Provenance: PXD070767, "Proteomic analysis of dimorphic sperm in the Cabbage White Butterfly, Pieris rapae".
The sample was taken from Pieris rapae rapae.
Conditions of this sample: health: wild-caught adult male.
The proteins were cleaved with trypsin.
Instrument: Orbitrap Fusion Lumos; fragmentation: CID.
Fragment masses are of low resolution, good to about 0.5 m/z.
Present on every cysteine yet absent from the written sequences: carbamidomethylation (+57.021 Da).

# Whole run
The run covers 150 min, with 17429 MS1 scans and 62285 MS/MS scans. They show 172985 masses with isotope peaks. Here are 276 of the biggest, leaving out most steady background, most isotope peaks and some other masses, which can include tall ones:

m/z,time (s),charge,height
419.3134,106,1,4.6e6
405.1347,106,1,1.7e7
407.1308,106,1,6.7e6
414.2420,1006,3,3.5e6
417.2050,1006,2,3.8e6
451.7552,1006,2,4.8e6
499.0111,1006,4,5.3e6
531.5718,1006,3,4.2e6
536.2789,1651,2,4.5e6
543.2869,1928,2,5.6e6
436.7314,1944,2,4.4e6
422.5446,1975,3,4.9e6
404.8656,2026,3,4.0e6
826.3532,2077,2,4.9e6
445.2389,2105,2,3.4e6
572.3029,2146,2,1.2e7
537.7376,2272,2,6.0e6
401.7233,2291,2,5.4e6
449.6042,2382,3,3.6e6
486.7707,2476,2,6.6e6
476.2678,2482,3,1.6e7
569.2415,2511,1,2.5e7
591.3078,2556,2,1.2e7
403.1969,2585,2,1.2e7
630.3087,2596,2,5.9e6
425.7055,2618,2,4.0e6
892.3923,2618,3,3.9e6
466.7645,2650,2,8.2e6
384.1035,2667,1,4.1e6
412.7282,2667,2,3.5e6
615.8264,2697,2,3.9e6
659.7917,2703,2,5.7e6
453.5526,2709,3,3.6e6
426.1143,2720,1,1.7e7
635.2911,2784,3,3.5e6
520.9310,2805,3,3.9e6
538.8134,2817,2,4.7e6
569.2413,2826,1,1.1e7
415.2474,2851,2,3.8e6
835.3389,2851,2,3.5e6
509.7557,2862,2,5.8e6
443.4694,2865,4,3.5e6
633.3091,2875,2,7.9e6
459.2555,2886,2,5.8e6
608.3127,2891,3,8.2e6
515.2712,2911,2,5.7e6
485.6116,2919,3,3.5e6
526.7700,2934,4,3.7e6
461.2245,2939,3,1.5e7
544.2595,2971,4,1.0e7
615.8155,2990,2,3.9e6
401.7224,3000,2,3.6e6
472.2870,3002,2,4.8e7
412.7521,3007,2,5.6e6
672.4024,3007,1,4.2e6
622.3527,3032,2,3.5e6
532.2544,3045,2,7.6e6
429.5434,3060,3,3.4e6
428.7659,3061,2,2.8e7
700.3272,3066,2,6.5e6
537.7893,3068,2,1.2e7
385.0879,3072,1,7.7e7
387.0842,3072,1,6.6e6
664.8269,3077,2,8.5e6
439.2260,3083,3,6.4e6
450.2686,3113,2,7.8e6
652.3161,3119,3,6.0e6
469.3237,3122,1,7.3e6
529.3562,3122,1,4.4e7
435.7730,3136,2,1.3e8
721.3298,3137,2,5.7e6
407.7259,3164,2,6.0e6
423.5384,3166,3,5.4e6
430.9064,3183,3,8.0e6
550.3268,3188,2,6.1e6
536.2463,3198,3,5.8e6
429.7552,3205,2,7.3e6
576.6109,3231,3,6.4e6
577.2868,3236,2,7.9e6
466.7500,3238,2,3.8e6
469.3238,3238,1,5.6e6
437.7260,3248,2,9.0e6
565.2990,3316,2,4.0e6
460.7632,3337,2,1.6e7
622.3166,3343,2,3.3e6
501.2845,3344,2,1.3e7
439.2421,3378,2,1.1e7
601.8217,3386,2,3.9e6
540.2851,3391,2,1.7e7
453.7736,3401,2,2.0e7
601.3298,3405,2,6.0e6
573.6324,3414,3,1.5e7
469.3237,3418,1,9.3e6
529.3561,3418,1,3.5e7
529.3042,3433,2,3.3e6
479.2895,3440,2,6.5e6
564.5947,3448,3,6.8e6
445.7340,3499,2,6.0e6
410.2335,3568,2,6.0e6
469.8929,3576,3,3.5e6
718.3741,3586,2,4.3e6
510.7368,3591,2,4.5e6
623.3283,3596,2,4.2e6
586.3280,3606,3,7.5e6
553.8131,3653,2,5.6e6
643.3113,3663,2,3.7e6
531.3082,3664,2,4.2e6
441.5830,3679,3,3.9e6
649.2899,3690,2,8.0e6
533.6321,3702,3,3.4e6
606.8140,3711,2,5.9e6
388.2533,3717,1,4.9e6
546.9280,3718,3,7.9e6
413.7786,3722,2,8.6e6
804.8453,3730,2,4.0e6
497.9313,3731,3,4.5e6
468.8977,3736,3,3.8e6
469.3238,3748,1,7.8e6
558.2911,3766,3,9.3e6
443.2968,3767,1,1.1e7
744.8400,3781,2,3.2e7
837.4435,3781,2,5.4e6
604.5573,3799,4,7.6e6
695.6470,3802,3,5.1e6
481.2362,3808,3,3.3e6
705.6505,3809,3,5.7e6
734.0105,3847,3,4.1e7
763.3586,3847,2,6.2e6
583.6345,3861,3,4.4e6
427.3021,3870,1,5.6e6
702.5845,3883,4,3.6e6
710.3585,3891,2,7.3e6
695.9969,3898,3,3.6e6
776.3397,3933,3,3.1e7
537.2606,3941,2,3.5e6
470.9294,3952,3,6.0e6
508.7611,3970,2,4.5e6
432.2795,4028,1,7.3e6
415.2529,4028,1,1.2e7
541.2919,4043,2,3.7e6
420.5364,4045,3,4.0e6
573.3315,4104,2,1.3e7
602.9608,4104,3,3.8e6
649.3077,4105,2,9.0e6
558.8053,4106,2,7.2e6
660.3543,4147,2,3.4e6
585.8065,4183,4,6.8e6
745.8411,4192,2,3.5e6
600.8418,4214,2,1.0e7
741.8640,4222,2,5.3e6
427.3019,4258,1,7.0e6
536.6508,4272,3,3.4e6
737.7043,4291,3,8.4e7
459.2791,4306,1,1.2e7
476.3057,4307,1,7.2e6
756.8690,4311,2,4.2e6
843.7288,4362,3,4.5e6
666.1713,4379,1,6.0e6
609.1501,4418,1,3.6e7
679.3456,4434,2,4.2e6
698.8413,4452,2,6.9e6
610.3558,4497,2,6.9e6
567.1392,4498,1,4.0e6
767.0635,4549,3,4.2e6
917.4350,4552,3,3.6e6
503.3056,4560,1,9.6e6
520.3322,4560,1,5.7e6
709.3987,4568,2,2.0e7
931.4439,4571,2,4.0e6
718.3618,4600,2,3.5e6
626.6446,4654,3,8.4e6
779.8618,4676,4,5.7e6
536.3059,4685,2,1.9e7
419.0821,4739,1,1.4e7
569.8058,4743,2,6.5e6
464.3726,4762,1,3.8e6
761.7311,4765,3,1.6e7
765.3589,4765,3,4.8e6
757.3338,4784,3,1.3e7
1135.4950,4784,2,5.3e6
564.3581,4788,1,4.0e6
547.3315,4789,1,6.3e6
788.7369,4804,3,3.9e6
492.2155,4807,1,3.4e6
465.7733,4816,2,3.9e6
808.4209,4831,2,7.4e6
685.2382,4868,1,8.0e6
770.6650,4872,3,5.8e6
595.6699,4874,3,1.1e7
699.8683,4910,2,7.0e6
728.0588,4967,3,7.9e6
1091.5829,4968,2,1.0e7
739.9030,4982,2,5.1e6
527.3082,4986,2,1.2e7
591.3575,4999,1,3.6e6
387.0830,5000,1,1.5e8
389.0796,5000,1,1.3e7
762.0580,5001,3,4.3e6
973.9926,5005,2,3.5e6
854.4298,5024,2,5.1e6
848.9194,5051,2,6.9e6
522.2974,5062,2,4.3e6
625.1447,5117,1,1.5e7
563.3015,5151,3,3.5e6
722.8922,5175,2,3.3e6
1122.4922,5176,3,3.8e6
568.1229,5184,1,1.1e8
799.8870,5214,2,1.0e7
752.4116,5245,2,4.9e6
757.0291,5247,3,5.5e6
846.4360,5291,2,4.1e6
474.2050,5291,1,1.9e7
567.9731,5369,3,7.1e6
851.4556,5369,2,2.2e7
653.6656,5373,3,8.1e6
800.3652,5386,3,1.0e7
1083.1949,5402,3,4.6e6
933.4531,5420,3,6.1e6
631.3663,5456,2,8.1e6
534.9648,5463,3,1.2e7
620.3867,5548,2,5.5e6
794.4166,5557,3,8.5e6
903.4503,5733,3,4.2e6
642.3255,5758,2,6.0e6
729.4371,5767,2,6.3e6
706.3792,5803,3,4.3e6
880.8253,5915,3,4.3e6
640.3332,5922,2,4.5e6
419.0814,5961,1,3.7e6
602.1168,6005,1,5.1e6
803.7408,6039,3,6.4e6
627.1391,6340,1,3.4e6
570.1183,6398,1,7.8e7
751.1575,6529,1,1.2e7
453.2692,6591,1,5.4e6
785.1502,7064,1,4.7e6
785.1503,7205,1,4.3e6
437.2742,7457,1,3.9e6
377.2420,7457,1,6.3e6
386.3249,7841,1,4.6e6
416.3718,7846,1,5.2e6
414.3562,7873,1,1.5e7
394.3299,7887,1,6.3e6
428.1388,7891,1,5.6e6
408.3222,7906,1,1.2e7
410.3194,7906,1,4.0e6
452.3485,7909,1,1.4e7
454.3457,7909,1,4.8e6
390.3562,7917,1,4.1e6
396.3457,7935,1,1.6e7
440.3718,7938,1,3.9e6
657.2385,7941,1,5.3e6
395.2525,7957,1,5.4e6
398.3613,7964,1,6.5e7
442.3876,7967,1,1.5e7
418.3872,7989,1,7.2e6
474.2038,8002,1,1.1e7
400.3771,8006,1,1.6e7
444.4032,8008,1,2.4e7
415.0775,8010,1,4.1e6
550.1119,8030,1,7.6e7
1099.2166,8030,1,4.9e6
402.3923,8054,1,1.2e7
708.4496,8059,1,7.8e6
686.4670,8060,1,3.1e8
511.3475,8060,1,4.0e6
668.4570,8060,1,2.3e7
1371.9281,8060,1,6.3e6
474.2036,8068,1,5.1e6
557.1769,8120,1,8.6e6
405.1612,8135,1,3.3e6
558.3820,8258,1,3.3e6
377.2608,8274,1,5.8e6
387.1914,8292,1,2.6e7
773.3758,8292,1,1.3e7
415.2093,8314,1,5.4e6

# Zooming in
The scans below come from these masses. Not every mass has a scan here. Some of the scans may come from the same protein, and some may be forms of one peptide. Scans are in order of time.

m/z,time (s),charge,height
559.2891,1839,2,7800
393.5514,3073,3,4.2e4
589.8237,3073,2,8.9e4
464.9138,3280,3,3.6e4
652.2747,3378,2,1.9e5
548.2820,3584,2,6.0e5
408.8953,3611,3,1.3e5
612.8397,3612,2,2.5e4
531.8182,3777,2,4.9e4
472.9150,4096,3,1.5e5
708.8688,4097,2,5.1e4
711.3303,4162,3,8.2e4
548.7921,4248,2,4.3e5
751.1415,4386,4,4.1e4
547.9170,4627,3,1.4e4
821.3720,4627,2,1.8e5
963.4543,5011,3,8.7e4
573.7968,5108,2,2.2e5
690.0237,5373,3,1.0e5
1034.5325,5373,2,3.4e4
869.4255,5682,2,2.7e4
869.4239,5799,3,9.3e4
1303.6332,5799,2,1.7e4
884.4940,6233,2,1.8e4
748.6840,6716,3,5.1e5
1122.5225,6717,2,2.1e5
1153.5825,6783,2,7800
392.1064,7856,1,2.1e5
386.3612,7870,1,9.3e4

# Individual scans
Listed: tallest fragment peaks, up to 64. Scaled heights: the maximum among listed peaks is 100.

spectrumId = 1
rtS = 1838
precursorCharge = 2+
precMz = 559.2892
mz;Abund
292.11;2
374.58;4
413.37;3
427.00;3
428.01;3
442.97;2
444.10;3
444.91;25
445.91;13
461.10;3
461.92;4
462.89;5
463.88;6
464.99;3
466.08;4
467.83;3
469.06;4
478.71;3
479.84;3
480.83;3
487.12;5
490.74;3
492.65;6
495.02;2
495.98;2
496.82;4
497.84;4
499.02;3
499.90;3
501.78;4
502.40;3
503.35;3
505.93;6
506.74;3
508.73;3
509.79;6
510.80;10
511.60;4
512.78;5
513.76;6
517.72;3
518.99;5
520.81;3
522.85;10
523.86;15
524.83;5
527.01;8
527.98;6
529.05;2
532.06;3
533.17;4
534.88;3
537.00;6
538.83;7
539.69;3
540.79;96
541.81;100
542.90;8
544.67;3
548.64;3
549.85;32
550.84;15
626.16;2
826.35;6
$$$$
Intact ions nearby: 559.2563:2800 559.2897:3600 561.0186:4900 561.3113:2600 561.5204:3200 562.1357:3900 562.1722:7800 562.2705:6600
Best match: unidentified

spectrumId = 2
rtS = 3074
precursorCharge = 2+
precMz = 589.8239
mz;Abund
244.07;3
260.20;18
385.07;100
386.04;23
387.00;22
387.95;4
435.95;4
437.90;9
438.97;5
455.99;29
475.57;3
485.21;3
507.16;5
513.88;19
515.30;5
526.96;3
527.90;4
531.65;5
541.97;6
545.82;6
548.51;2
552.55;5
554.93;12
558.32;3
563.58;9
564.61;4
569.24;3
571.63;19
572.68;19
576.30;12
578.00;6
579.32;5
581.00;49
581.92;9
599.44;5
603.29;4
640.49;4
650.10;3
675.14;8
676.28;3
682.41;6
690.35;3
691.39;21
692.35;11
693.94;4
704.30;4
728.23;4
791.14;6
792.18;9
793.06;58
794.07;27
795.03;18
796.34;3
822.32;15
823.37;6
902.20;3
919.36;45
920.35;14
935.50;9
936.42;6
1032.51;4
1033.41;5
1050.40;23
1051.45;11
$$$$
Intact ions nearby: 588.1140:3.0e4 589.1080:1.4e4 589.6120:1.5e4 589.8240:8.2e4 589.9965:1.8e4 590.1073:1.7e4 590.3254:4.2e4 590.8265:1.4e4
Best match: KDLFVSNDLK (firm, 99%)
Assignments:
ion	m/z
b2	244.07
y2	260.20
y5-H2O	558.32
y5	576.30
precursor-H2O^2	581.00
b5	603.29
b6	690.35
y7	822.32
y7 isotope	823.37
b8	919.36
b8 isotope	920.35
y8	935.50
y8 isotope	936.42
y9-NH3	1033.41
y9	1050.40
y9 isotope	1051.45

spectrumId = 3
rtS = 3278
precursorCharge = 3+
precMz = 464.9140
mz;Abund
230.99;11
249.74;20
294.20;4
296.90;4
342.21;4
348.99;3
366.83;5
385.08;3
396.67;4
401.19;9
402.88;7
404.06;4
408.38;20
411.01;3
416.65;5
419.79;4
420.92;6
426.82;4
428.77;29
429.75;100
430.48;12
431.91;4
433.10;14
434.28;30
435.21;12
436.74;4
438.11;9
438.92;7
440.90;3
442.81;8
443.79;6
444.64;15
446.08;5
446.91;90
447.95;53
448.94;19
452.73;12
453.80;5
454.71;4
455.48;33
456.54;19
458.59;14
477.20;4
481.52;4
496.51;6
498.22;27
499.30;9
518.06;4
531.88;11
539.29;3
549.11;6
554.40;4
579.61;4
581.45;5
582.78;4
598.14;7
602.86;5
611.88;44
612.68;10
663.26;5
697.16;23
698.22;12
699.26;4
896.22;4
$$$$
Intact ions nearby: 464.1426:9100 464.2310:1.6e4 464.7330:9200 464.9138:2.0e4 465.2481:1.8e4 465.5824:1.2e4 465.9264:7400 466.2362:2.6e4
Best match: GLCTGDKYPILR (firm, 98%)
Assignments:
ion	m/z
y4^2	249.74
b7^2	366.83
y3	401.19
y10^3	408.38
y7^2	452.73
y4	498.22
y4 isotope	499.30
y9^2	531.88
y10^2	611.88

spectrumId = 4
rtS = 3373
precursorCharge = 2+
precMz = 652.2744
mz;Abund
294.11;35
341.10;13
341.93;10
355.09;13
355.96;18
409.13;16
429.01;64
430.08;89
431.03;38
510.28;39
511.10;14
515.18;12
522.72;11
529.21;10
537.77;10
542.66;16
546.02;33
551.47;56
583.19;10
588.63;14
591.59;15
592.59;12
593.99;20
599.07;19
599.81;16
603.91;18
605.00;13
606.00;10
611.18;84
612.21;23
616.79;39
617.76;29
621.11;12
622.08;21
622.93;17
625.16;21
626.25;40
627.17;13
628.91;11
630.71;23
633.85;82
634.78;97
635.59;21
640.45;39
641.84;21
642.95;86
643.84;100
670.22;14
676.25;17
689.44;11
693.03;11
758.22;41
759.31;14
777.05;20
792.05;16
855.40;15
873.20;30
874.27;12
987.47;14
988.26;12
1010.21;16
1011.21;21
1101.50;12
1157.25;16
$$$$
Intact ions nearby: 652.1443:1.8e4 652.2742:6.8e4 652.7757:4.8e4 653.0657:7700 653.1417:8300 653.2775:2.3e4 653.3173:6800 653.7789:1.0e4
Best match: SDNNDFTTDFK (firm, 99%)
Assignments:
ion	m/z
y2	294.11
y3	409.13
y4	510.28
y4 isotope	511.10
b5	546.02
y9^2	551.47
y5	611.18
y5 isotope	612.21
precursor-H2O^2	642.95
b6	693.03
y6	758.22
y6 isotope	759.31
y7	873.20
y7 isotope	874.27
y8	987.47
b9	1010.21
y9	1101.50
b10	1157.25

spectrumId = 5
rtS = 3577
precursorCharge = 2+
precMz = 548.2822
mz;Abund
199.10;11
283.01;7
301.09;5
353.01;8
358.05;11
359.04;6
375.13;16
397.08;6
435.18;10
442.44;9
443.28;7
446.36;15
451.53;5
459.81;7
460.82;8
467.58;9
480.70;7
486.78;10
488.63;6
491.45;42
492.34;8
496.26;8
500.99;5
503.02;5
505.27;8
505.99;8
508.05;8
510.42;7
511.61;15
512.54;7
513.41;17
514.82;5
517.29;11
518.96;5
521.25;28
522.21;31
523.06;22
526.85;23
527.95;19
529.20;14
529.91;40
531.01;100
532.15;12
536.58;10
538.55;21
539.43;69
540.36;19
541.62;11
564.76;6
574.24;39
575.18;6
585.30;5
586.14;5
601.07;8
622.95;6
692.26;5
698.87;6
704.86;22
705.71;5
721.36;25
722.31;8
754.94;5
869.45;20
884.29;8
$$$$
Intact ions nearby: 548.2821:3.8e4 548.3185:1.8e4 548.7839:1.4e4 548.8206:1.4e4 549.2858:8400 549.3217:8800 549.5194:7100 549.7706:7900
Best match: NPYFGATIGR (firm, 99%)
Assignments:
ion	m/z
b3-NH3	358.05
b3	375.13
y4	446.36
y9^2	491.45
b4-NH3	505.27
y5	517.29
b4	522.21
precursor-H2O^2	539.43
y6	574.24
y6 isotope	575.18
y7	721.36
y7 isotope	722.31
y8	884.29

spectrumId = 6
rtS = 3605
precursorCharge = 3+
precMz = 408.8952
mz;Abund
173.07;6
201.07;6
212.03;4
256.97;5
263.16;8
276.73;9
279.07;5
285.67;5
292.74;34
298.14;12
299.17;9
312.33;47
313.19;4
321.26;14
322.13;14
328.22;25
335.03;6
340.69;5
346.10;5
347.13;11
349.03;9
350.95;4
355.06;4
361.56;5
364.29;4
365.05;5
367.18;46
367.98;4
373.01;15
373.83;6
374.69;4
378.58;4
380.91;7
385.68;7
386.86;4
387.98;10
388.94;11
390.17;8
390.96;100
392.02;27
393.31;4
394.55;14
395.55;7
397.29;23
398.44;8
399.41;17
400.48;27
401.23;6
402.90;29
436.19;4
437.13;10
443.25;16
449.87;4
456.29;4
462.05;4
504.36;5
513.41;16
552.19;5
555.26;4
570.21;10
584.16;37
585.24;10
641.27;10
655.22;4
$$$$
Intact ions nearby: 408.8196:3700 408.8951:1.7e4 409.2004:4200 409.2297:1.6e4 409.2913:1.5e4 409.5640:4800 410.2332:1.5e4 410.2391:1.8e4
Best match: KIVGATAFDFR (firm, 98%)
Assignments:
ion	m/z
b6-H2O^2	276.73
b6^2	285.67
y4^2	292.74
b7-H2O^2	312.33
b7^2	321.26
y2	322.13
y5^2	328.22
y6^2	378.58
b8^2	394.55
precursor-H2O^3	402.90
y3	437.13
b6	570.21
y4	584.16
y4 isotope	585.24
b7	641.27
y5	655.22

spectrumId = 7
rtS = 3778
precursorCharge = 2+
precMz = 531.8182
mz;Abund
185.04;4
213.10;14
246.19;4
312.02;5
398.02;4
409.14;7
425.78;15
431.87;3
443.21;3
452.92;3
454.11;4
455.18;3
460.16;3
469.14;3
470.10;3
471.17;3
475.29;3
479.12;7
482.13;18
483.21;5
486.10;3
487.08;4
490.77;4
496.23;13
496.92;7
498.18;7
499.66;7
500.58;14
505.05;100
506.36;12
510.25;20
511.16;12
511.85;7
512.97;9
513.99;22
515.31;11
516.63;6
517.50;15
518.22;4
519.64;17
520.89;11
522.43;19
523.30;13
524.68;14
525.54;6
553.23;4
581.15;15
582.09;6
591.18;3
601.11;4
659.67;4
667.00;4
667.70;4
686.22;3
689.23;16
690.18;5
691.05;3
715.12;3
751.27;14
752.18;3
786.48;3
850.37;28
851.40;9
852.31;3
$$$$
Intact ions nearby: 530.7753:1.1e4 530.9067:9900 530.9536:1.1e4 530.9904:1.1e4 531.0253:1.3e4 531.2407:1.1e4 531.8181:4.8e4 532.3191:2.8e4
Best match: IVVGIATYAR (firm, 99%)
Assignments:
ion	m/z
a2	185.04
b2	213.10
y2	246.19
y3	409.14
y8^2	425.78
b5	482.13
b5 isotope	483.21
y4	510.25
b6	553.23
y5	581.15
y5 isotope	582.09
y7	751.27
y7 isotope	752.18
y8	850.37
y8 isotope	851.40

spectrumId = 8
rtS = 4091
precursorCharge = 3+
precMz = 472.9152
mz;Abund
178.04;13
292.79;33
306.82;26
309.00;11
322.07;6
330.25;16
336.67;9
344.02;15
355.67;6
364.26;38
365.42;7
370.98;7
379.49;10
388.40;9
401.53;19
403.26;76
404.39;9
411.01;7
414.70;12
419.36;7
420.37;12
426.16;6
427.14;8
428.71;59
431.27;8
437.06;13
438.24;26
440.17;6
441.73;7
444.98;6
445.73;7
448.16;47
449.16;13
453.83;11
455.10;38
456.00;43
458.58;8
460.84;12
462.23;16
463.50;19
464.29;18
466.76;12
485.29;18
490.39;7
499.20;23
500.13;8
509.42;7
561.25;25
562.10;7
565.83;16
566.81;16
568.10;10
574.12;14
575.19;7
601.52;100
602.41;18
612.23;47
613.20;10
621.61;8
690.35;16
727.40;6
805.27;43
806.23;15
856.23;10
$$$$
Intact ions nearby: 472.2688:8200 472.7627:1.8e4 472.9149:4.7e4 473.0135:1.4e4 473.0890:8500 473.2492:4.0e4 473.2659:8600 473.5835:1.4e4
Best match: NRDLLDEIDSVK (firm, 99%)
Assignments:
ion	m/z
b5^2	306.82
b6^2	364.26
y7^2	403.26
b7^2	428.71
y4	448.16
y4 isotope	449.16
b8^2	485.29
b4	499.20
b4 isotope	500.13
y5	561.25
y5 isotope	562.10
b5	612.23
b5 isotope	613.20
y6	690.35
b6	727.40
y7	805.27
y7 isotope	806.23

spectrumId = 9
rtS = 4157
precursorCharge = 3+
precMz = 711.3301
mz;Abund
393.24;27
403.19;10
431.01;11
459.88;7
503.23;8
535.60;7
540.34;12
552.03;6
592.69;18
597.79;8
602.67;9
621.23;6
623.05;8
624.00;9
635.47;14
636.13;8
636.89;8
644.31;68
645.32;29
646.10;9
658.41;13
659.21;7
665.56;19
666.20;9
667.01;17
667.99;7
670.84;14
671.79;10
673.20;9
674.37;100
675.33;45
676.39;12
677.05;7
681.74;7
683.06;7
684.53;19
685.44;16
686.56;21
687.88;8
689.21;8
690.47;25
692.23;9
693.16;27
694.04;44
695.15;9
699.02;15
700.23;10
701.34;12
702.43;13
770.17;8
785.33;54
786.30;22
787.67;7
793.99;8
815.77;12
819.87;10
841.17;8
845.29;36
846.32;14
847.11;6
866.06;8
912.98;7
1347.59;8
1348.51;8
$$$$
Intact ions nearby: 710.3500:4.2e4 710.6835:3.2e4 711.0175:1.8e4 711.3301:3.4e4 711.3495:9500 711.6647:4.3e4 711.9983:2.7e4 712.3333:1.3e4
Best match: HGLFCVMPQNYPDAVNNR (good, 90%)
Assignments:
ion	m/z
y7^2	393.24
y3	403.19
b9^2	535.60
b10^2	592.69
y11-H2O^2	635.47
y11^2	644.31
b11^2	674.37
y7	785.33
y7 isotope	786.30
b14^2	815.77
b7	845.29
b7 isotope	846.32
y15^2	912.98
b11	1347.59
b11 isotope	1348.51

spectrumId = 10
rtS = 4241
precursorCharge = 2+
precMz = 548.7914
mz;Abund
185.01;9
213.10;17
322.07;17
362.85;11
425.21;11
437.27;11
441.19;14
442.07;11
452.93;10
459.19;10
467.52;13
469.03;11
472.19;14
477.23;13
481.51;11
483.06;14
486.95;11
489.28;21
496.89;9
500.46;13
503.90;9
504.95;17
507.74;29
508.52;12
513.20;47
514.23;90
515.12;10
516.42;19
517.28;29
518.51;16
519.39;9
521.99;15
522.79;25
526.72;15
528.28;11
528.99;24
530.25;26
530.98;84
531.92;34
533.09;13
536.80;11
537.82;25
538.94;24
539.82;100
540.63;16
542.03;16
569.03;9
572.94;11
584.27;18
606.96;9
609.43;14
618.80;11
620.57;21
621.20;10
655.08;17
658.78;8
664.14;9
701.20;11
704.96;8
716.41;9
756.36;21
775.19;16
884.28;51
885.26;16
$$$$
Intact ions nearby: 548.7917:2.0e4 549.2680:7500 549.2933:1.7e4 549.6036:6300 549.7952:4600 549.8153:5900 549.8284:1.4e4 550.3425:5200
Compared with scan 6, the neutral mass is about 128.10 Da lighter. Recurring here: scan 6's y2, y3, y4 and y5. Moved by the same mass: scan 6's b7 to 513.20 (b6 here).
Best match: IVGATAFDFR (firm, 99%)
Assignments:
ion	m/z
a2	185.01
b2	213.10
y2	322.07
y3	437.27
b6	513.20
precursor-H2O^2	539.82
y4	584.27
y5	655.08
y6	756.36
b8	775.19
y8	884.28
y8 isotope	885.26

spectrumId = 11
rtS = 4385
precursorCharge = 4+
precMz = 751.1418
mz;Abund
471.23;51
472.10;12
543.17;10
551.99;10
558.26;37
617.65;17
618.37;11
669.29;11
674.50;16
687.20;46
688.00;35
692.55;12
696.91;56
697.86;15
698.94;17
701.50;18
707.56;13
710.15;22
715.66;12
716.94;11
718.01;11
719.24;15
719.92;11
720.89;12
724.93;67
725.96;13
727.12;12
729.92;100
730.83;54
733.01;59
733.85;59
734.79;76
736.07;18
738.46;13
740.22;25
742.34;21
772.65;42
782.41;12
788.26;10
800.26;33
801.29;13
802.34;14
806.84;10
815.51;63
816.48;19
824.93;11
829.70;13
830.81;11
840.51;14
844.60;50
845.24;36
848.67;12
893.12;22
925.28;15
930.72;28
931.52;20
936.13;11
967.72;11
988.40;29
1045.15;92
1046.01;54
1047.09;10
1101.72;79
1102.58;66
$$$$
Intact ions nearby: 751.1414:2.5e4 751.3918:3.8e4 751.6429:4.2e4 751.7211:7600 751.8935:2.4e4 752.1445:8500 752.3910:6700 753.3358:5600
Best match: VLLSVGGDADKEEEQKYNLLLESPQAR (firm, 99%)
Assignments:
ion	m/z
y4	471.23
y4 isotope	472.10
y5	558.26
y6-H2O	669.29
y6	687.20
b20^3	734.79
b21^3	772.65
y7	800.26
y7 isotope	801.29
b22^3	815.51
y14^2	845.24
b18^2	988.40
b19^2	1045.15
b20^2	1101.72

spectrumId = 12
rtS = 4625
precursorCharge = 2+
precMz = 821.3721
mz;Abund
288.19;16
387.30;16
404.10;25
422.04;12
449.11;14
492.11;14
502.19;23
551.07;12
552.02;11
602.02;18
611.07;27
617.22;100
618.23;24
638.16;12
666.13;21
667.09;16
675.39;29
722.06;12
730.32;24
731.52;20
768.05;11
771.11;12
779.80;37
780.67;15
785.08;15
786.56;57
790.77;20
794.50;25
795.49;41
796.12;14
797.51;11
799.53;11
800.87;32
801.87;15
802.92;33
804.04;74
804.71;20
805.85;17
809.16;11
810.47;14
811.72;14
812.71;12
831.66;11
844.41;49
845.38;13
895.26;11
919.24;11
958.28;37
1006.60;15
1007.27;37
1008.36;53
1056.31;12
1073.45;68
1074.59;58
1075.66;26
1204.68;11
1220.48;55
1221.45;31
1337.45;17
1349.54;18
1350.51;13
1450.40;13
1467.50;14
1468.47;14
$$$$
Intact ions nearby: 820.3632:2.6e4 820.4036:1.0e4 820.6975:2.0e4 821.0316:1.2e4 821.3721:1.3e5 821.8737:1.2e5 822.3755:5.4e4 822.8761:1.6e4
Best match: EYEFDNNIDDVIR (firm, 99%)
Assignments:
ion	m/z
y2	288.19
y3	387.30
b3-H2O	404.10
b3	422.04
y4	502.19
b4-H2O	551.07
y5	617.22
y5 isotope	618.23
b5-H2O	666.13
y11^2	675.39
y6	730.32
y7	844.41
y7 isotope	845.38
b7-NH3	895.26
y8	958.28
b8-H2O	1007.27
y9	1073.45
y9 isotope	1074.59
y10	1220.48
y10 isotope	1221.45
b11-NH3	1337.45
y11	1349.54
y11 isotope	1350.51
b12	1467.50
b12 isotope	1468.47

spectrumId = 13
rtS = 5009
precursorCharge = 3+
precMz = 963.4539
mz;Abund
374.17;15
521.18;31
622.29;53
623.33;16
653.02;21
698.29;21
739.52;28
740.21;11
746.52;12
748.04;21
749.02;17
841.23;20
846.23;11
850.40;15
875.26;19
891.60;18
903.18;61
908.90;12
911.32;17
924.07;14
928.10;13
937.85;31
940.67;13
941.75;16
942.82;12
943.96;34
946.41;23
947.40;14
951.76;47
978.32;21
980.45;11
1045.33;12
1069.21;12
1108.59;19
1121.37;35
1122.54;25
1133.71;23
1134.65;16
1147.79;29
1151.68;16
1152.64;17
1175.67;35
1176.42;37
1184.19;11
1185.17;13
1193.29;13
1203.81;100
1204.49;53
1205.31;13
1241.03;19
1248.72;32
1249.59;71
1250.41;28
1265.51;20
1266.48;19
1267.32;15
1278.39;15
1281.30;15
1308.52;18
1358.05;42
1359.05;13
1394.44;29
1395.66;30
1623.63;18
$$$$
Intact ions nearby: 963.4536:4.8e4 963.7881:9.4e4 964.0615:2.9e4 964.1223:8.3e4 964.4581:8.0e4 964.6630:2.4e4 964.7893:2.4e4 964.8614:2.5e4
Best match: IPQGGYDLNYCITQGTEQDLTFQAR (good, 90%)
Assignments:
ion	m/z
y3	374.17
y4	521.18
y5	622.29
y5 isotope	623.33
y13^2 or b13^2	748.04
b15^2	841.23
y7	850.40
b16^2	891.60
y8	978.32
b10	1121.37
b10 isotope	1122.54
b21-H2O^2	1175.67
y11	1265.51
y11 isotope	1266.48
b11	1281.30
b24^2	1358.05
b12	1394.44
b14	1623.63

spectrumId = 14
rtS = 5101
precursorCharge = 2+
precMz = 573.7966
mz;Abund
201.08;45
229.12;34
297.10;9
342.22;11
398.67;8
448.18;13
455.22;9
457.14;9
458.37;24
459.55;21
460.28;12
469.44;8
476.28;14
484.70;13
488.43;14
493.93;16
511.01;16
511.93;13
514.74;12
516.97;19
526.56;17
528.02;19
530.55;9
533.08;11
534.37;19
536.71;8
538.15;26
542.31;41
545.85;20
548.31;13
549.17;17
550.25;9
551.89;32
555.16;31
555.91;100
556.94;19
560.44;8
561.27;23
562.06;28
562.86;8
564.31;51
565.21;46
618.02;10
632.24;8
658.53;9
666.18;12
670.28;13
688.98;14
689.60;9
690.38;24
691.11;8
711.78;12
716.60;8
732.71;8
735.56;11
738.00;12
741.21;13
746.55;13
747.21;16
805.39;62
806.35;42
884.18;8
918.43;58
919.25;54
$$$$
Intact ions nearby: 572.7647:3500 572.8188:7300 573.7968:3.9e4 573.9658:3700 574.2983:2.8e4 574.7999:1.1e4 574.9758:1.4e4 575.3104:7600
Relative to scan 8, this peptide measures about 270.15 Da lighter. The peaks in common include that scan's y4, y5, y6 and y7. Moved by the same mass: scan 8's b4 to 229.12 (b2 here), b5 to 342.22 (b3 here), b6 to 457.14 (b4 here).
Best match: DLLDEIDSVK (firm, 98%)
Assignments:
ion	m/z
a2	201.08
b2	229.12
b3	342.22
y4	448.18
b4	457.14
y5	561.27
precursor-H2O^2	564.31
y6	690.38
y7	805.39
y8	918.43

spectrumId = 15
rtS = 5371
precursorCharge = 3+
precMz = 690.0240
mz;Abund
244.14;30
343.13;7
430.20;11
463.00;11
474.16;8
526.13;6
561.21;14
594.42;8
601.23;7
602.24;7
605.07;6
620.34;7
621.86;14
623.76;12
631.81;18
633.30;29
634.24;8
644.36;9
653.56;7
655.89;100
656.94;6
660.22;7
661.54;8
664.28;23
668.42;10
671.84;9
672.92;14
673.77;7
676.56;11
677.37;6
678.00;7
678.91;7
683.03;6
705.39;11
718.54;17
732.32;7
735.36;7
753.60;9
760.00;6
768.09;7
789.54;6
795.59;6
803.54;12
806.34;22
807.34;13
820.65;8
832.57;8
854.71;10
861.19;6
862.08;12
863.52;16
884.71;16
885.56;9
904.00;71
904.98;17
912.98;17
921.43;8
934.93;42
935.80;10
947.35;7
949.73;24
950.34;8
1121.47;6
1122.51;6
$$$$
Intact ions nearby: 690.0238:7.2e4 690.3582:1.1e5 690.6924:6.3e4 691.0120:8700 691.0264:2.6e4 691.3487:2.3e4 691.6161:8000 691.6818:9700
Best match: GIEYAVNSITDVTFQSVPK (firm, 99%)
Assignments:
ion	m/z
y2	244.14
y3	343.13
y4	430.20
b9^2	474.16
y10^2	561.21
b12^2	631.81
b6	633.30
b6 isotope	634.24
y12^2	661.54
y6	705.39
y13^2	718.54
y14^2	768.09
y15^2	803.54
y7 or a8	806.34
b16^2	863.52
b17-H2O^2	904.00
b17^2	912.98
b9	947.35
y17^2	949.73
y10	1121.47

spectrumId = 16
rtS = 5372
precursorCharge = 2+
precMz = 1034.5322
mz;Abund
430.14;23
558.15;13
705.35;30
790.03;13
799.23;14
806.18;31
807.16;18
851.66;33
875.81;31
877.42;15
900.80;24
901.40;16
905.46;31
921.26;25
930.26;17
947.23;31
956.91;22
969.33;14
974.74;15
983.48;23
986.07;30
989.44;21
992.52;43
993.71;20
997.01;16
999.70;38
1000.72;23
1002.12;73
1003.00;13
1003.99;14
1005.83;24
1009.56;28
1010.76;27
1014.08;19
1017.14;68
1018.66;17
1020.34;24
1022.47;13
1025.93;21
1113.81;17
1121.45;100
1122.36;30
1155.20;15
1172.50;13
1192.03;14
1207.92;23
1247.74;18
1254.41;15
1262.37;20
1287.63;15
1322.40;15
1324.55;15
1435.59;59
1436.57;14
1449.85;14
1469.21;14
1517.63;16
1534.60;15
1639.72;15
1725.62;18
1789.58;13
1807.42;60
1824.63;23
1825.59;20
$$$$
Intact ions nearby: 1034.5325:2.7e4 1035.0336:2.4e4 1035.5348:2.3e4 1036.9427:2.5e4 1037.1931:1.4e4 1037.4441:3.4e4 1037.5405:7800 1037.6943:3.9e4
The same neutral mass as scan 15, in a different charge state and at about the same time. The peaks in common include scan 15's b9, y4, y6 and y10.
Best match: GIEYAVNSITDVTFQSVPK (firm, 99%)
Assignments:
ion	m/z
y4	430.14
y5	558.15
y6	705.35
y7	806.18
y7 isotope	807.16
y8	905.46
b9-NH3	930.26
b9	947.23
y18^2	1005.83
y9	1020.34
y10	1121.45
y10 isotope	1122.36
b12	1262.37
y13	1435.59
y13 isotope	1436.57
y14-NH3	1517.63
y14	1534.60
b16	1725.62
b17	1824.63
b17 isotope	1825.59

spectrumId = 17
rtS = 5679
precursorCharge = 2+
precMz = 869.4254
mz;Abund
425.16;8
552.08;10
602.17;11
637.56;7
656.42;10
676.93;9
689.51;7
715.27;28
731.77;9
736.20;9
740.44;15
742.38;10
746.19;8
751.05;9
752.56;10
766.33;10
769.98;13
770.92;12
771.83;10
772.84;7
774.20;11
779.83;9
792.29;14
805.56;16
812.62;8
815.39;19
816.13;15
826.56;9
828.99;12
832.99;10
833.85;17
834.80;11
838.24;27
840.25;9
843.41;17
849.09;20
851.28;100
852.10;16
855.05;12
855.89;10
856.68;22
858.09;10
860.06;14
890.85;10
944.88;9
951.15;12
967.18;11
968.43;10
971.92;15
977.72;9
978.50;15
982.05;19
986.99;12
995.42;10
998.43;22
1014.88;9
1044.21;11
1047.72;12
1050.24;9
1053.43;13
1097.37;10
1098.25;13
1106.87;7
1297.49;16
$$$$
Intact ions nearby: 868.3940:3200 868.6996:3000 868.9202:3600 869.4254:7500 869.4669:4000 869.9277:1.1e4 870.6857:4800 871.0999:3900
Best match: NLGGVSIVDLSMDDFR (good, 90%)
Assignments:
ion	m/z
y4	552.08
b8	740.44
b9-NH3	838.24
b10	968.43
y8	998.43
y9	1097.37
y11	1297.49

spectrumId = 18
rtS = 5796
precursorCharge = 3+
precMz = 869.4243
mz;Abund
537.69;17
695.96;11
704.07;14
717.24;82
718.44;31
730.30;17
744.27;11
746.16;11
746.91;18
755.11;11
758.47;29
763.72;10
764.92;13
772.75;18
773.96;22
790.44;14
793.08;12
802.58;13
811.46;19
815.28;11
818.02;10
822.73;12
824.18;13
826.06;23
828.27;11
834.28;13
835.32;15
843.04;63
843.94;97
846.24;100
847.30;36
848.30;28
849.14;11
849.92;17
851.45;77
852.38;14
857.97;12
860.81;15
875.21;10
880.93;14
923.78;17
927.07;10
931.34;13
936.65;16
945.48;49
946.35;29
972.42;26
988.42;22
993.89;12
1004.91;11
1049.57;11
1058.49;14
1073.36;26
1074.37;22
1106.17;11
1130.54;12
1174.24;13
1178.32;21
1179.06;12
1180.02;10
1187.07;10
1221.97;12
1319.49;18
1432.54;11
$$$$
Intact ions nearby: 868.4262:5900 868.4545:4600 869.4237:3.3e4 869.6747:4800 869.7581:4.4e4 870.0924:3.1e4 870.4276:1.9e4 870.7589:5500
Best match: NQINEFELDTDLTQVEPWSISK (good, 90%)
Assignments:
ion	m/z
y6	717.24
y6 isotope	718.44
b6	746.16
y7	846.24
y7 isotope	847.30
b7	875.21
b15^2	880.93
y16^2	931.34
y8 or b16^2	945.48
b8	988.42
b17^2	993.89
y9	1073.36
y9 isotope	1074.37
b19^2	1130.54
b20^2	1187.07
b11	1319.49
b12	1432.54

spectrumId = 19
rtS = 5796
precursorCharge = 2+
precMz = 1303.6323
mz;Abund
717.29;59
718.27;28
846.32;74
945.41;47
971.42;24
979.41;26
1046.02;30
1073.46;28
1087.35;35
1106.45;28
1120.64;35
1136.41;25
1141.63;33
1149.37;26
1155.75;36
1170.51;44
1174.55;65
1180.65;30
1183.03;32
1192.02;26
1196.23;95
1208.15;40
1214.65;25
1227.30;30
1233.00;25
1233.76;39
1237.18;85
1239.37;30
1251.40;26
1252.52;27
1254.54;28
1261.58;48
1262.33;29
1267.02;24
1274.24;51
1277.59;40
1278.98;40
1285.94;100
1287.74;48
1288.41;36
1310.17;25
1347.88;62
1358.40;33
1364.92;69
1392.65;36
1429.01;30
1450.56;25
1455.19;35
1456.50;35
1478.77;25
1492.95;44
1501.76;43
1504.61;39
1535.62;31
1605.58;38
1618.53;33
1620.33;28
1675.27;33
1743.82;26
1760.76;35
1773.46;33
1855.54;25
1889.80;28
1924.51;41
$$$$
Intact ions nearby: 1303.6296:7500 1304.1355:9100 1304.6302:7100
Same neutral mass as scan 18, in a different charge state and at about the same time. Shared peaks include scan 18's y6, y7 and y9.
Best match: NQINEFELDTDLTQVEPWSISK (good, 90%)
Assignments:
ion	m/z
y6	717.29
y7	846.32
y8	945.41
b8-NH3	971.42
y9	1073.46
y10	1174.55
y20^2	1183.03
y11	1287.74
y14	1618.53
b15-NH3	1743.82
b15	1760.76
b16	1889.80

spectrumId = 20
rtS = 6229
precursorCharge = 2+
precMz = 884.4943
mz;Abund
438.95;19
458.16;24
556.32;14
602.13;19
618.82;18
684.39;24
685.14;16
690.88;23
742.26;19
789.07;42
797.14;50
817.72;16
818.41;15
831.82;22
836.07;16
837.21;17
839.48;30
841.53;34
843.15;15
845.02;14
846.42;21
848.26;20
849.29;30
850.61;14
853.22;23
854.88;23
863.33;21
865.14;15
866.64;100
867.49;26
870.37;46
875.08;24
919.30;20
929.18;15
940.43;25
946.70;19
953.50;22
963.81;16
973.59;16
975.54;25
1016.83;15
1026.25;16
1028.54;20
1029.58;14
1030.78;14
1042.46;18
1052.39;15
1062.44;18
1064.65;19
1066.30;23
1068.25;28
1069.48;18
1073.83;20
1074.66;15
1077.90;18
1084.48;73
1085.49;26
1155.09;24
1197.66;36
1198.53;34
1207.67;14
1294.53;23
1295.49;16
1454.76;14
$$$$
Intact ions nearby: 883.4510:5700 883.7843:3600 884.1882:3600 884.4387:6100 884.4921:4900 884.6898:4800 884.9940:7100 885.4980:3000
Best match: ASALDLIGETPLLALDR (tentative, 50%) or ASALDIIGETPLLALDR (tentative, 50%)
Mass alone cannot separate the I and L versions.
Assignments, taking the likeliest candidate:
ion	m/z
b5	458.16
b7	684.39
y7	797.14
b9	870.37
b10-H2O	953.50
y10	1084.48
y10 isotope	1085.49
y11	1197.66
b13	1294.53
b13 isotope	1295.49

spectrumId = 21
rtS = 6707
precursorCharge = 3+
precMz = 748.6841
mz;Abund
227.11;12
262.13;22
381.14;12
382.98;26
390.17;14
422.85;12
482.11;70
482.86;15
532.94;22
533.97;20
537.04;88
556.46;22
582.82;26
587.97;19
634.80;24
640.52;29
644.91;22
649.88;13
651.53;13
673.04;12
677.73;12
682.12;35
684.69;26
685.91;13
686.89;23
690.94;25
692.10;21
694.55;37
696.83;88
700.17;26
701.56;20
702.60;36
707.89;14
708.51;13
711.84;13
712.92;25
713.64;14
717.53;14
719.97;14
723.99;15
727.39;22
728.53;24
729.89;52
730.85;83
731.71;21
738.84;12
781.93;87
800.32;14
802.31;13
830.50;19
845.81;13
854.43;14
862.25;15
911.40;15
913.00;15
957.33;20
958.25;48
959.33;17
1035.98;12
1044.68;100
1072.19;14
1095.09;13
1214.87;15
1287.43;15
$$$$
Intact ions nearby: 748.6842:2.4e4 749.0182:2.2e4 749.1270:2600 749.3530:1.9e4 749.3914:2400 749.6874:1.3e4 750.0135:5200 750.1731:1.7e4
Best match: GVPDDVVAGFDTLEEYFQSR (firm, 99%)
Assignments:
ion	m/z
y2	262.13
y3	390.17
y4	537.04
b13-H2O^2	634.80
b7	682.12
y5	700.17
y11^2	717.53
y13^2	781.93
b16^2	854.43
b10	957.33
y7	958.25
y7 isotope	959.33
y18^2	1044.68
b11	1072.19
y10	1287.43

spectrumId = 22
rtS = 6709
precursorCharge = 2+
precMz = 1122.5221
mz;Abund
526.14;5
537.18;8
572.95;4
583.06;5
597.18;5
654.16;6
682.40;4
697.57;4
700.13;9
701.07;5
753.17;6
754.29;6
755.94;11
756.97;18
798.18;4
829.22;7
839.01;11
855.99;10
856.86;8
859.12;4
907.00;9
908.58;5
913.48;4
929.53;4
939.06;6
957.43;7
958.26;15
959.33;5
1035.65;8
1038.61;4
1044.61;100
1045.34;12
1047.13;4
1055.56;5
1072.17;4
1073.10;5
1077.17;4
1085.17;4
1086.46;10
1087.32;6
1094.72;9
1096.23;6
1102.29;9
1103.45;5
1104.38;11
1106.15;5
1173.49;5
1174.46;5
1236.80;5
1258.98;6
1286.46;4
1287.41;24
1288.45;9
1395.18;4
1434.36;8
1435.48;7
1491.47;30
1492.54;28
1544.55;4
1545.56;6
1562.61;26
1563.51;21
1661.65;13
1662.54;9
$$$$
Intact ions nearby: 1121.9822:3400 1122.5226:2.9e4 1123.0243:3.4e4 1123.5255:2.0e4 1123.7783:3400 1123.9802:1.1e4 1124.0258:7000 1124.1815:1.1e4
Same neutral mass as scan 21, in a different charge state and at about the same time. Shared peaks include that scan's b10, b11, y4, y5, y7, y10 and y18^2.
Best match: GVPDDVVAGFDTLEEYFQSR (firm, 99%)
Assignments:
ion	m/z
y4	537.18
b6	583.06
a7	654.16
y5	700.13
y5 isotope	701.07
b8	753.17
y6	829.22
b10	957.43
y7	958.26
y7 isotope	959.33
y18^2	1044.61
b11	1072.17
b12	1173.49
b12 isotope	1174.46
b13	1286.46
y10	1287.41
y10 isotope	1288.45
y11	1434.36
y11 isotope	1435.48
y12	1491.47
y12 isotope	1492.54
y13-NH3	1545.56
y13	1562.61
y13 isotope	1563.51
y14	1661.65
y14 isotope	1662.54

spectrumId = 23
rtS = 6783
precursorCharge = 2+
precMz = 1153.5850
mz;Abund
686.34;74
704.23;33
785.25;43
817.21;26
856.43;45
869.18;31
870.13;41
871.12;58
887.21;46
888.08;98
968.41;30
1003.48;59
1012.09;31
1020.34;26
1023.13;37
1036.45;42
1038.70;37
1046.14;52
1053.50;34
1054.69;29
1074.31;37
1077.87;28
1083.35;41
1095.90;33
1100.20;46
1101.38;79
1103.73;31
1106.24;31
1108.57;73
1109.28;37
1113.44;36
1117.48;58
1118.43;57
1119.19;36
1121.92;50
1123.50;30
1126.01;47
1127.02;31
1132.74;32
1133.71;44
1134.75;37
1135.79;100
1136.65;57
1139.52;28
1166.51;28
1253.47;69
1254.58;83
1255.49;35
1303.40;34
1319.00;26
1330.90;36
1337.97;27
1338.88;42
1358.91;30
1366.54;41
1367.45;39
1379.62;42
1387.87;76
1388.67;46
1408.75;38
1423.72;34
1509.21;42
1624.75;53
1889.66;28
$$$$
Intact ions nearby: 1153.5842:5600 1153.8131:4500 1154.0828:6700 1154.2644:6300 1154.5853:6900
Best match: NELLNVDAAISYWLTGGAPSSK (good, 90%)
Assignments:
ion	m/z
y8	704.23
y9	817.21
y10	1003.48
b10	1053.50
b10 isotope	1054.69
b11-NH3	1123.50
y11	1166.51
y12	1253.47
y13	1366.54
y13 isotope	1367.45

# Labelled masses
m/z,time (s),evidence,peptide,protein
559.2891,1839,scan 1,unassigned,-
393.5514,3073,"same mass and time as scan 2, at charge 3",KDLFVSNDLK,Uncharacterized protein (A0A220K8M7)
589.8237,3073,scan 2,KDLFVSNDLK,Uncharacterized protein (A0A220K8M7)
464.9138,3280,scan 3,GLCTGDKYPILR,Imaginal disc growth factor (Q6IWP3)
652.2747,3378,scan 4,SDNNDFTTDFK,Uncharacterized protein (A0A220K8M7)
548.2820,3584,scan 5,NPYFGATIGR,Galactose mutarotase (A0A821LA76)
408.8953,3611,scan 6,KIVGATAFDFR,Galactose mutarotase (A0A821LA76)
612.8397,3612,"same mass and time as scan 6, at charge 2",KIVGATAFDFR,Galactose mutarotase (A0A821LA76)
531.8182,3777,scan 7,IVVGIATYAR,Imaginal disc growth factor (Q6IWP3)
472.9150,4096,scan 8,NRDLLDEIDSVK,Uncharacterized protein (A0A220K8M7)
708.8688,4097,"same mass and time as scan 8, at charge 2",NRDLLDEIDSVK,Uncharacterized protein (A0A220K8M7)
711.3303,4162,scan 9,HGLFCVMPQNYPDAVNNR,Galactose mutarotase (A0A821LA76)
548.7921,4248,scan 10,IVGATAFDFR,Galactose mutarotase (A0A821LA76)
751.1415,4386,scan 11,VLLSVGGDADKEEEQKYNLLLESPQAR,Imaginal disc growth factor (Q6IWP3)
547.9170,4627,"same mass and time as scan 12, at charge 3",EYEFDNNIDDVIR,Uncharacterized protein (A0A220K8M7)
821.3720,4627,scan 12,EYEFDNNIDDVIR,Uncharacterized protein (A0A220K8M7)
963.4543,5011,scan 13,IPQGGYDLNYCITQGTEQDLTFQAR,Galactose mutarotase (A0A821LA76)
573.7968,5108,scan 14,DLLDEIDSVK,Uncharacterized protein (A0A220K8M7)
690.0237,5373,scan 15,GIEYAVNSITDVTFQSVPK,Uncharacterized protein (A0A220K8M7)
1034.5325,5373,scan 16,GIEYAVNSITDVTFQSVPK,Uncharacterized protein (A0A220K8M7)
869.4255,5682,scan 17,NLGGVSIVDLSMDDFR,Imaginal disc growth factor (Q6IWP3)
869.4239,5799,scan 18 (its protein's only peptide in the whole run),NQINEFELDTDLTQVEPWSISK,Dipeptidase (A0A9P0XJP3) (rests on one peptide)
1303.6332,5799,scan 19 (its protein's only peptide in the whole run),NQINEFELDTDLTQVEPWSISK,Dipeptidase (A0A9P0XJP3) (rests on one peptide)
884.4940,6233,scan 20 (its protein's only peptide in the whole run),ASALDLIGETPLLALDR (I or L uncertain),Tryptophan synthase beta chain-like PALP domain-containing protein (A0A9P0TF94) (rests on one peptide)
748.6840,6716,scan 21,GVPDDVVAGFDTLEEYFQSR,Galactose mutarotase (A0A821LA76)
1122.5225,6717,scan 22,GVPDDVVAGFDTLEEYFQSR,Galactose mutarotase (A0A821LA76)
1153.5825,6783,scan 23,NELLNVDAAISYWLTGGAPSSK,Imaginal disc growth factor (Q6IWP3)
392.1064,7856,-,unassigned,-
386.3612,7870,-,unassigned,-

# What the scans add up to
- Scans 2, 4, 8, 12, 14, 15 and 16: 6 peptides of Uncharacterized protein (A0A220K8M7, Pieris rapae). These scans cover residues 30-40, 64-75, 119-128, 161-173 and 221-239 of its 247 residues.
- Scans 3, 7, 11, 17 and 23: 5 peptides of Imaginal disc growth factor (Q6IWP3, Pieris rapae). These scans cover residues 102-128, 266-297 and 400-427 of its 433 residues.
- Scans 5, 6, 9, 10, 13, 21 and 22: 6 peptides of Galactose mutarotase (PMACD_LOCUS469, A0A821LA76, Pieris macdunnoughi). These scans cover residues 119-148, 290-300, 312-336 and 428-445 of its 474 residues.